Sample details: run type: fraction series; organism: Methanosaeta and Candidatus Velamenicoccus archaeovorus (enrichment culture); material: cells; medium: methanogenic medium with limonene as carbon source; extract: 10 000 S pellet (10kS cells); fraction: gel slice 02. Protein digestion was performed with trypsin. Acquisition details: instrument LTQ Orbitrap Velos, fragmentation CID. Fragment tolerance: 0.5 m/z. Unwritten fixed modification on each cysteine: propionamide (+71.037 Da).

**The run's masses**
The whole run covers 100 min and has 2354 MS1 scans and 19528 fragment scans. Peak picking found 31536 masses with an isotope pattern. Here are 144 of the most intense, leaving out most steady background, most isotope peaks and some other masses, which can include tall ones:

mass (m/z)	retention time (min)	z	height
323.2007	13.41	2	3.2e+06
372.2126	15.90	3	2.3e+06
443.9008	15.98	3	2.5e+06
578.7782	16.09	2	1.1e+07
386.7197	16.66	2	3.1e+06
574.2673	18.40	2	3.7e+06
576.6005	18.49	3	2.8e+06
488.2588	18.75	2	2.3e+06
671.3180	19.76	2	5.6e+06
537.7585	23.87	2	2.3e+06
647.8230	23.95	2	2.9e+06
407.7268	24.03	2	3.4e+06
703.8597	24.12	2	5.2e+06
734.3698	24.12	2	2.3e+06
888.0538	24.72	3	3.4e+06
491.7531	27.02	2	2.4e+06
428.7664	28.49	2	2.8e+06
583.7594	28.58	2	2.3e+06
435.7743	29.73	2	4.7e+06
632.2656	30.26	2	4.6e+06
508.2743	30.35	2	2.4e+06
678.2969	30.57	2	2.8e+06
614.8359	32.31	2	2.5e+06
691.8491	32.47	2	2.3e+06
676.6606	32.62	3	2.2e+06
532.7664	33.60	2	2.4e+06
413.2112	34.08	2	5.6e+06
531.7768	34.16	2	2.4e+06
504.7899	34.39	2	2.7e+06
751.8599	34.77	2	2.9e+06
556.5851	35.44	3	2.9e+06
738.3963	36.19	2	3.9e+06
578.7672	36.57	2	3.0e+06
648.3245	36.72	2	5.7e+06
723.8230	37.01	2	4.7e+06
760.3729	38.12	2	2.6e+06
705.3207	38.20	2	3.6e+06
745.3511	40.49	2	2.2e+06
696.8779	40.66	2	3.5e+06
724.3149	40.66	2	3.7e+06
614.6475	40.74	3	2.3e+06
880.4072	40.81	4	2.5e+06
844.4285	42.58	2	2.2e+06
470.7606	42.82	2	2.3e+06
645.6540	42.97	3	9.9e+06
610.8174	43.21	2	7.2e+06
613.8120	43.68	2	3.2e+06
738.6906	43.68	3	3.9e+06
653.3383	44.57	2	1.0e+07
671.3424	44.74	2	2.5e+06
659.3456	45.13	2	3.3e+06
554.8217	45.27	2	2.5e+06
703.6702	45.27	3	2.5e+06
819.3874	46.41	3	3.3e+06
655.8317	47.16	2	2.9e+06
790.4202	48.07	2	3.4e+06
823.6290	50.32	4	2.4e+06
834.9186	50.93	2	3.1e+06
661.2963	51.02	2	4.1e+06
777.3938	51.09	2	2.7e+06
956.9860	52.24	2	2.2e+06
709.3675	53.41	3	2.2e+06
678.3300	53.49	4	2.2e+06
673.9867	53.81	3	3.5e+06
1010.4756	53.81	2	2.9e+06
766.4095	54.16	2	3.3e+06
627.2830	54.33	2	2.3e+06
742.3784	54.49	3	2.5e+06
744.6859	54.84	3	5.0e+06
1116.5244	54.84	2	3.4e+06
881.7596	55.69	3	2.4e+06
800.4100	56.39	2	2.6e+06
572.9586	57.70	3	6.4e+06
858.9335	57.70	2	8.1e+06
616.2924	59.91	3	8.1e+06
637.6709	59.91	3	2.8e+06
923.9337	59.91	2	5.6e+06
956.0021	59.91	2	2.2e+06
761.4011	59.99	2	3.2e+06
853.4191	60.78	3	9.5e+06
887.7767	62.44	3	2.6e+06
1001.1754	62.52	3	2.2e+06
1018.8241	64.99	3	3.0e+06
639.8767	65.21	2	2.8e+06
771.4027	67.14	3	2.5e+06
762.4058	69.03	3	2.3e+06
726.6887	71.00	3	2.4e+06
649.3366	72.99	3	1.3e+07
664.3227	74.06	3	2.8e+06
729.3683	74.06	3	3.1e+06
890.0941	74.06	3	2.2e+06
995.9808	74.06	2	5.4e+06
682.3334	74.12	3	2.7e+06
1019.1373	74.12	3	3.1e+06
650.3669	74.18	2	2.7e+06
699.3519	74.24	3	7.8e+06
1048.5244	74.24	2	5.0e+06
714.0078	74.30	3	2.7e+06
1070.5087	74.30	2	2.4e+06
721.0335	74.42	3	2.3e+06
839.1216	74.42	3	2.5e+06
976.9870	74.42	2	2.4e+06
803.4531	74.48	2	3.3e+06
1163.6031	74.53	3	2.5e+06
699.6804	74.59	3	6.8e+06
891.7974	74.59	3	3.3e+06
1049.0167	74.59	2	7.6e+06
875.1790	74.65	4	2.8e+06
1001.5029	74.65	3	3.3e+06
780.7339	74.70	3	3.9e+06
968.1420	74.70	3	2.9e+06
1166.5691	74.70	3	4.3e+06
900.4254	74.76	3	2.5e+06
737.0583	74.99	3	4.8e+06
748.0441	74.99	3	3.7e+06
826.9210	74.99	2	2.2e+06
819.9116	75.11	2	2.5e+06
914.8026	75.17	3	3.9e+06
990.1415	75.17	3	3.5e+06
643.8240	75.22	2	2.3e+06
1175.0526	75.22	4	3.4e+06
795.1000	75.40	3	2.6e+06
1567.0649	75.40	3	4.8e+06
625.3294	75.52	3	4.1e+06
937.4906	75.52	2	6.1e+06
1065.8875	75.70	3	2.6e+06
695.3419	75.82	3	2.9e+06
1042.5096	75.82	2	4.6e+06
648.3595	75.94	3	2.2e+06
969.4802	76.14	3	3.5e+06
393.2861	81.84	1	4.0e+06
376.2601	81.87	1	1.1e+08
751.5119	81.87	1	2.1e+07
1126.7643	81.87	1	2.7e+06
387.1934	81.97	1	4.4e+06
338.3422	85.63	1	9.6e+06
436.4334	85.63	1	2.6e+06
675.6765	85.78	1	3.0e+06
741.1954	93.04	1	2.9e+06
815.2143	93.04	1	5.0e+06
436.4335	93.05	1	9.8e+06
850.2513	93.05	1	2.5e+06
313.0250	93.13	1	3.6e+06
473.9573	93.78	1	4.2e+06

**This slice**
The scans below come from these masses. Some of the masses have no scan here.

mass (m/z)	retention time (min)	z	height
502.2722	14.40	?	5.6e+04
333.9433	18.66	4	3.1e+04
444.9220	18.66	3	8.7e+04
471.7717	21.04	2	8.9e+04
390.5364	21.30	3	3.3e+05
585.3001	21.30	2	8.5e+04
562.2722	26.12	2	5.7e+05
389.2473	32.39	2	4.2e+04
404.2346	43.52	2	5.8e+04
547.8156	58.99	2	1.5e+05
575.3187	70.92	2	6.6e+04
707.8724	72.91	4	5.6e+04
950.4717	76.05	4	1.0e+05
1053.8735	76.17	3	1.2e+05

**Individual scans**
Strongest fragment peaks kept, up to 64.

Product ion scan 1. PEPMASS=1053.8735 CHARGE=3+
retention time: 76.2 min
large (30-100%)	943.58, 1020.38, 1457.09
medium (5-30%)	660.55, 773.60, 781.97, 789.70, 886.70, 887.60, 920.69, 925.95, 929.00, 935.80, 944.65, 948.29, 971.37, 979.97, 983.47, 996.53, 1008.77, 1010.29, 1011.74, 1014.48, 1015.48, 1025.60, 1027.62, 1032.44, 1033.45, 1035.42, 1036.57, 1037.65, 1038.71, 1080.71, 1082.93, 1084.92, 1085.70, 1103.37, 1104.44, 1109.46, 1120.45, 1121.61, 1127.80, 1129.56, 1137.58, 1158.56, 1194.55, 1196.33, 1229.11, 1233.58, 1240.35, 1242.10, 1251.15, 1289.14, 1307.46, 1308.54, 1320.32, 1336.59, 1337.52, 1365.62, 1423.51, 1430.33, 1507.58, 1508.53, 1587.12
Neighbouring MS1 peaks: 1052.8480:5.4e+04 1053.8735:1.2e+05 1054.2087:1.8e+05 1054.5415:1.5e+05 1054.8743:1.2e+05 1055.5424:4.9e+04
Possible sequences:
1. LSTSVGDEGGFAPNLQSNEEALGLIIDAITK - 0.90
Peaks accounted for: 660.55 [y6+] | 773.60 [y7+] | 886.70 [y8+] | 943.58 [y9+] | 944.65 [y9+ 13C] | 1020.38 [y19++] | 1121.61 [b12+] | 1127.80 [y11+] | 1137.58 [b23++] | 1307.46 [b26++] | 1457.09 [b29++] | 1507.58 [b30++]

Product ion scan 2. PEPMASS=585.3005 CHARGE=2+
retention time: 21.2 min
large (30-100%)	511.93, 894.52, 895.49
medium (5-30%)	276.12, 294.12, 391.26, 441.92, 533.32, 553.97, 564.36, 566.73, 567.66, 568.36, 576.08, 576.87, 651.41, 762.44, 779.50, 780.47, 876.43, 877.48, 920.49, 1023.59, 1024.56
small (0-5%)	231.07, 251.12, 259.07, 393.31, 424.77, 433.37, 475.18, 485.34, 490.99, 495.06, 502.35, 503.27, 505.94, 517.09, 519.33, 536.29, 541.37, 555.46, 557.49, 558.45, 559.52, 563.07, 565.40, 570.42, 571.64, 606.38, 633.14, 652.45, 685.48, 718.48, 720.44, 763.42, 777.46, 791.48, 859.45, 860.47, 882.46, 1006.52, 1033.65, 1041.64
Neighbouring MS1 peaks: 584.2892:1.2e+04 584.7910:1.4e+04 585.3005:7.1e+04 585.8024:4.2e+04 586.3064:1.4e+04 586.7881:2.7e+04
Possible sequences:
1. FKDQSGNVFK - 0.99
Peaks accounted for: 276.12 [b2+] | 391.26 [b3+] | 393.31 [y3+] | 502.35 [b4-NH3+] | 511.93 [y9++] | 519.33 [b4+] | 564.36 [y5+] | 565.40 [y5+ 13C] | 606.38 [b5+] | 651.41 [y6+] | 652.45 [y6+ 13C] | 762.44 [y7-NH3+] | 763.42 [y7-NH3+ 13C] | 777.46 [b7+] | 779.50 [y7+] | 780.47 [y7+ 13C] | 859.45 [b8-NH3+] | 860.47 [b8-NH3+ 13C] | 876.43 [b8+] | 894.52 [y8+] | 895.49 [y8+ 13C] | 1006.52 [b9-NH3+] | 1023.59 [b9+] | 1024.56 [b9+ 13C]

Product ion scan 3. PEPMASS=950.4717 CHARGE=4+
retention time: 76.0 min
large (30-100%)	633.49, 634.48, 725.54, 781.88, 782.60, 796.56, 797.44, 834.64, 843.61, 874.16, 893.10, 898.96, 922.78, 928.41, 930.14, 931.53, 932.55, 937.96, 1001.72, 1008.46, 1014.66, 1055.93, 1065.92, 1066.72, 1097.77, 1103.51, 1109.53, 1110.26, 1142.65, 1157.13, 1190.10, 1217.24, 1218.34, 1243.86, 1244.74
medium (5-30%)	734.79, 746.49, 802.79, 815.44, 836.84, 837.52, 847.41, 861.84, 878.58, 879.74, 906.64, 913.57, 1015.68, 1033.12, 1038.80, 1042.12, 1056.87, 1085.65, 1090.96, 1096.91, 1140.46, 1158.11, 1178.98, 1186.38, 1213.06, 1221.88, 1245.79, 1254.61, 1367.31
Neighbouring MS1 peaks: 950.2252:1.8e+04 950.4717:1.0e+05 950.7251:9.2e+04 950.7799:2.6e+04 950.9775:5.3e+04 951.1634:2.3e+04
Possible sequences: no reliable match

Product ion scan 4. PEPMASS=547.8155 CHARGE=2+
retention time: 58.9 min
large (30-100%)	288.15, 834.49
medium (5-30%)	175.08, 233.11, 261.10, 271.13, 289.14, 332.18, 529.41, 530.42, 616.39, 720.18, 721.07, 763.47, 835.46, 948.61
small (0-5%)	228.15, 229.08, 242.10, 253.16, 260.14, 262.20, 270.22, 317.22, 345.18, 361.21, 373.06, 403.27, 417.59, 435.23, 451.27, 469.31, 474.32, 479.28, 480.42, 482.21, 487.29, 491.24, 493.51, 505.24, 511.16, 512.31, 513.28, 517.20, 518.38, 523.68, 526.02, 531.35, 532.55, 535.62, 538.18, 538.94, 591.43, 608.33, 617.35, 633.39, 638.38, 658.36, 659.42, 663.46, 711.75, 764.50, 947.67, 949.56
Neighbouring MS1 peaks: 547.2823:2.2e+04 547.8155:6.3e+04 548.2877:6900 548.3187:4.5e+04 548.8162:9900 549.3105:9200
Possible sequences:
1. FLAFEQVLK - 0.99
Peaks accounted for: 233.11 [a2+] | 260.14 [y2+] | 261.10 [b2+] | 332.18 [b3+] | 451.27 [a4+] | 479.28 [b4+] | 480.42 [b4+ 13C] | 487.29 [y4+] | 538.94 [precursor-H2O++] | 616.39 [y5+] | 617.35 [y5+ 13C] | 763.47 [y6+] | 764.50 [y6+ 13C] | 834.49 [y7+] | 835.46 [b7+] | 947.67 [y8+] | 948.61 [b8+] | 949.56 [b8+ 13C]

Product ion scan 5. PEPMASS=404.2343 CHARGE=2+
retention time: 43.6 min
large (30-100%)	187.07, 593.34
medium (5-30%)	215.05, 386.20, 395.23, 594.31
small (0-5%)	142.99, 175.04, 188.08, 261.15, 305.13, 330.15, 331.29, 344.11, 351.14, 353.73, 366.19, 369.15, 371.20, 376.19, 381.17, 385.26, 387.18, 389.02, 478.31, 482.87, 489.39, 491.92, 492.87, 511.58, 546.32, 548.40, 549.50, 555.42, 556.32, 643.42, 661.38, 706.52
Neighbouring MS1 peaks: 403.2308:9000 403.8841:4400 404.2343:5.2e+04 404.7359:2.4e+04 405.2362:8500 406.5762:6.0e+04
Possible sequences:
1. TLDFALK - 0.99
Peaks accounted for: 187.07 [a2+] | 215.05 [b2+] | 330.15 [b3+] | 395.23 [precursor-H2O++] | 478.31 [y4+] | 548.40 [b5+] | 593.34 [y5+] | 594.31 [y5+ 13C] | 706.52 [y6+]

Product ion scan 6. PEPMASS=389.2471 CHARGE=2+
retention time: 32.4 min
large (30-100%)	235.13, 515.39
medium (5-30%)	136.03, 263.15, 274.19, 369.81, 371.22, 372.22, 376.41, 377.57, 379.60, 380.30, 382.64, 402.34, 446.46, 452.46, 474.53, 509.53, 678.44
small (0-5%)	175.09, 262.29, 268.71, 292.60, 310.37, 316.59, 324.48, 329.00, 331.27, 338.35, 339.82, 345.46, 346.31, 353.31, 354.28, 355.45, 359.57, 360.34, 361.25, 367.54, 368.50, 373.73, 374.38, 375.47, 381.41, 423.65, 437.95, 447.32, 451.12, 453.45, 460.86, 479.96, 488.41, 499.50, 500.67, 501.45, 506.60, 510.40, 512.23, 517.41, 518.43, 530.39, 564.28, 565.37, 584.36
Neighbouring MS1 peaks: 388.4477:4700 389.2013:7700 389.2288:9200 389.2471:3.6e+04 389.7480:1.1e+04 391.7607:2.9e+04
Possible sequences:
1. VYLALAK - 0.90
Peaks accounted for: 136.03 [imm Y] | 235.13 [a2+] | 263.15 [b2+] | 331.27 [y3+] | 380.30 [precursor-H2O++] | 402.34 [y4+] | 447.32 [b4+] | 515.39 [y5+] | 678.44 [y6+]

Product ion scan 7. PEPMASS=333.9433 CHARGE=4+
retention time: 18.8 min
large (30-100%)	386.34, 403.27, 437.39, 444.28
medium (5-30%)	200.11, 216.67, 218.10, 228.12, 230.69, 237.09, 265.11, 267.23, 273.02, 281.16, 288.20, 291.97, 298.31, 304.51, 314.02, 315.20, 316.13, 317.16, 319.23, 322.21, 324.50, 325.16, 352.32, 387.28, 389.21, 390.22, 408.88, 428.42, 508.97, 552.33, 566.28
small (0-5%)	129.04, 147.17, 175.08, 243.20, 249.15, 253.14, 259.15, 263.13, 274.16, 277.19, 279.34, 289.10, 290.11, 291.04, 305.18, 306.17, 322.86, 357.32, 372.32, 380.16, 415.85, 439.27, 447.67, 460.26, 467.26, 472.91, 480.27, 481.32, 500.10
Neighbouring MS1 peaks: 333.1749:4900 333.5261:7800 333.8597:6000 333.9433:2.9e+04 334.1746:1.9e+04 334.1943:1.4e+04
Possible sequences:
1. KYPAGLKEEVAK - 0.99
Peaks accounted for: 200.11 [y2-H2O+] | 218.10 [y2+] | 288.20 [y5++] | 291.97 [b2+ or y8+++] | 389.21 [b3+] | 390.22 [b3+ 13C] | 408.88 [y7++] | 437.39 [y8++] | 444.28 [b8++] | 460.26 [b4+] | 508.97 [b9++]

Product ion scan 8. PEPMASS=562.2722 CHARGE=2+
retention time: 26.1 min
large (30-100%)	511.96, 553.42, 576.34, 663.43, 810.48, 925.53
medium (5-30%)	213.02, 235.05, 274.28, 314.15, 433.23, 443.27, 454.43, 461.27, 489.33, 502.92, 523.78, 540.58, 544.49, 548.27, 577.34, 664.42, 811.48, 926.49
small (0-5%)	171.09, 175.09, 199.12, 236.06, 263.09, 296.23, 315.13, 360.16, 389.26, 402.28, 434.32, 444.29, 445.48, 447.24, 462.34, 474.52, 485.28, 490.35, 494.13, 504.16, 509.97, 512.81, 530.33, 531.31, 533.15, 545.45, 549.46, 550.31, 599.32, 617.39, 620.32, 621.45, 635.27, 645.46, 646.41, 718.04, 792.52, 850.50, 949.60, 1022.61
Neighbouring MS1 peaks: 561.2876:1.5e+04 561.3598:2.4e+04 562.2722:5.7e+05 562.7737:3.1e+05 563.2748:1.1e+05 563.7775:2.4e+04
Possible sequences:
1. TPDFSSSQVR - 0.99
Peaks accounted for: 171.09 [a2+] | 175.09 [y1+] | 199.12 [b2+] | 274.28 [y2+] | 296.23 [b3-H2O+] | 314.15 [b3+] | 402.28 [y3+] | 433.23 [a4+] | 443.27 [b4-H2O+] | 444.29 [b4-H2O+ 13C] | 461.27 [b4+] | 462.34 [b4+ 13C] | 489.33 [y4+] | 490.35 [y4+ 13C] | 502.92 [y9-H2O++] | 511.96 [y9++] | 530.33 [b5-H2O+] | 548.27 [b5+] | 549.46 [b5+ 13C] | 553.42 [precursor-H2O++] | 576.34 [y5+] | 577.34 [y5+ 13C] | 617.39 [b6-H2O+] | 645.46 [y6-H2O+] | 663.43 [y6+] | 664.42 [y6+ 13C] | 810.48 [y7+] | 811.48 [y7+ 13C] | 850.50 [b8+] | 925.53 [y8+] | 926.49 [y8+ 13C] | 949.60 [b9+]

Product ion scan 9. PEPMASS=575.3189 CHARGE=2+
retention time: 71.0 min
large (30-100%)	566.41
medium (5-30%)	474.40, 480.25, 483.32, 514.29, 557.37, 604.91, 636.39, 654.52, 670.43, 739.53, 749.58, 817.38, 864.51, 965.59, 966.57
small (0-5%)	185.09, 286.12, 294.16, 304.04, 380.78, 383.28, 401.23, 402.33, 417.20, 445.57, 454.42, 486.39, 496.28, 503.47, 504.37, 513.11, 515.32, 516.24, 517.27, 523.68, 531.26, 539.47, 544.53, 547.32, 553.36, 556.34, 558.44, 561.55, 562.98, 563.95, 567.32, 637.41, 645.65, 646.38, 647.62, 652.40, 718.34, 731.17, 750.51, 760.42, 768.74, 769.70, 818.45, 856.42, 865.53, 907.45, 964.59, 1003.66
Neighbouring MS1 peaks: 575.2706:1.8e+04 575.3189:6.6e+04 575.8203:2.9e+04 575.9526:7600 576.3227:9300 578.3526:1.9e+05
Possible sequences:
1. ALTDLGVWFK - 0.99
Peaks accounted for: 185.09 [b2+] | 294.16 [y2+] | 401.23 [b4+] | 480.25 [y3+] | 483.32 [y8++] | 486.39 [a5+] | 496.28 [b5-H2O+] | 514.29 [b5+] | 515.32 [b5+ 13C] | 553.36 [b6-H2O+] | 566.41 [precursor-H2O++] | 636.39 [y5+] | 637.41 [y5+ 13C] | 652.40 [b7-H2O+] | 670.43 [b7+] | 749.58 [y6+] | 750.51 [y6+ 13C] | 856.42 [b8+] | 864.51 [y7+] | 865.53 [y7+ 13C] | 965.59 [y8+] | 966.57 [y8+ 13C] | 1003.66 [b9+]

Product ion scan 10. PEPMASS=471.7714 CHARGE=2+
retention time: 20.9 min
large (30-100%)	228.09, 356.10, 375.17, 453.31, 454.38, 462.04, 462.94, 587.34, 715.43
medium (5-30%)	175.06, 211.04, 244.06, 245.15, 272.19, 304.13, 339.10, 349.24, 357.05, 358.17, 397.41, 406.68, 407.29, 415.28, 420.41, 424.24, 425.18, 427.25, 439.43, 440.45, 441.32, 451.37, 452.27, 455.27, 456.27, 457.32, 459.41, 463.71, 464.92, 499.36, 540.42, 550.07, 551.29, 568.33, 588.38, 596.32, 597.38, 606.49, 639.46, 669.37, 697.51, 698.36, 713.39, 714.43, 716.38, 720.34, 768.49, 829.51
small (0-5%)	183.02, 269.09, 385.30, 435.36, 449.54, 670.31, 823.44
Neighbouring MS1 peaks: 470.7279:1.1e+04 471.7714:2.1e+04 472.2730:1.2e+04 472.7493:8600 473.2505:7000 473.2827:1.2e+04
Possible sequences:
1. LNQIVAER - 0.99
Peaks accounted for: 175.06 [y1+] | 211.04 [b2-NH3+] | 228.09 [b2+] | 304.13 [y2+] | 339.10 [b3-NH3+] | 356.10 [b3+] | 357.05 [b3+ 13C] | 358.17 [y3-NH3+ or y6++] | 375.17 [y3+] | 415.28 [y7++] | 452.27 [b4-NH3+] | 462.94 [precursor-H2O++] | 551.29 [b5-NH3+] | 568.33 [b5+] | 587.34 [y5+] | 588.38 [y5+ 13C] | 639.46 [b6+] | 698.36 [y6-NH3+] | 715.43 [y6+] | 716.38 [y6+ 13C] | 768.49 [b7+] | 829.51 [y7+]

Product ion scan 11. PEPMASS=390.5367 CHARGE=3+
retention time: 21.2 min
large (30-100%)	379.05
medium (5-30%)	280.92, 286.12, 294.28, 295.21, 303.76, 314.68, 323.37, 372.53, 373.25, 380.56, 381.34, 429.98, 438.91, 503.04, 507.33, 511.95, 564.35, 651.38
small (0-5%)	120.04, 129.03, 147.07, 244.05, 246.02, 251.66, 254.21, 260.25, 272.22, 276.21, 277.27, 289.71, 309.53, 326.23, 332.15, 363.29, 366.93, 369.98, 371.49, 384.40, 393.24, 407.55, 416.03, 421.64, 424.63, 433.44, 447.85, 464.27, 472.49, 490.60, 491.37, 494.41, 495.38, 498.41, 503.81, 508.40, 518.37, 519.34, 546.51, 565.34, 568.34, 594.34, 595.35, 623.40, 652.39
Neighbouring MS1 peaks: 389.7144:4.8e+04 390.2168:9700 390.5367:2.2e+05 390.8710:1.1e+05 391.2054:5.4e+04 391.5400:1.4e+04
The same neutral mass as scan 2, at another charge and at about the same time. Shared peaks include that scan's y5+, y6+ and y9++.
Possible sequences:
1. FKDQSGNVFK - 0.99
Peaks accounted for: 147.07 [y1+] | 294.28 [y2+] | 323.37 [b6-H2O++] | 373.25 [b3-H2O+] | 438.91 [b8++ or y8-H2O++] | 507.33 [y4+] | 508.40 [y4+ 13C] | 511.95 [y9++] | 564.35 [y5+] | 565.34 [y5+ 13C] | 651.38 [y6+] | 652.39 [y6+ 13C]

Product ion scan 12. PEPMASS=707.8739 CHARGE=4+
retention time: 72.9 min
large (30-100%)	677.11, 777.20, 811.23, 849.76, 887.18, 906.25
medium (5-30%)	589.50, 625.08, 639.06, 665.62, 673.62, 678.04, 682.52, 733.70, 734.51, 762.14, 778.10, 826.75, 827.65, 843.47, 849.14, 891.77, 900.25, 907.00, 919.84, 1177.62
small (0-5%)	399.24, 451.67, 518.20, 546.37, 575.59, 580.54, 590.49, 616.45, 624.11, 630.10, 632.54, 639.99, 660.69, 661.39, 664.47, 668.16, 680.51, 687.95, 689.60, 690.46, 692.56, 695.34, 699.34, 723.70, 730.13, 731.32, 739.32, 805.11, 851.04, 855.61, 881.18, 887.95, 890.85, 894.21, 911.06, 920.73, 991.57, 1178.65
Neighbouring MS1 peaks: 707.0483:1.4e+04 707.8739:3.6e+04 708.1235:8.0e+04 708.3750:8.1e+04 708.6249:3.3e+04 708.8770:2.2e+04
Possible sequences:
1. LGIDFDKTTGEVSLPINASFDKVFSK - 0.99
Peaks accounted for: 399.24 [b4+] | 546.37 [b5+] | 589.50 [b11++] | 639.06 [b12++] | 661.39 [b6+] | 673.62 [b13-H2O++] | 677.11 [y12++] | 682.52 [b13++] | 733.70 [y13++] | 762.14 [y21+++] | 777.20 [y14++] | 826.75 [y15++] | 849.14 [y23+++] | 887.18 [y24+++] | 906.25 [y25+++] | 919.84 [y17++] | 991.57 [b9+] | 1177.62 [b11+] | 1178.65 [b11+ 13C]

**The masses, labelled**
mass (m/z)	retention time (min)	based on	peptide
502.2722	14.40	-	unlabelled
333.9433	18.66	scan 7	KYPAGLKEEVAK
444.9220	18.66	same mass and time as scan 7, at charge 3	KYPAGLKEEVAK
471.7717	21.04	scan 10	LNQIVAER
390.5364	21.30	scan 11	FKDQSGNVFK
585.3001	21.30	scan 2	FKDQSGNVFK
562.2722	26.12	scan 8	TPDFSSSQVR
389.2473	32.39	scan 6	VYLALAK
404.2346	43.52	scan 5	TLDFALK
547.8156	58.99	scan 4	FLAFEQVLK
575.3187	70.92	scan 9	ALTDLGVWFK
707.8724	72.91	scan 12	LGIDFDKTTGEVSLPINASFDKVFSK
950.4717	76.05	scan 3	unlabelled
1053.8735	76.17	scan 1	LSTSVGDEGGFAPNLQSNEEALGLIIDAITK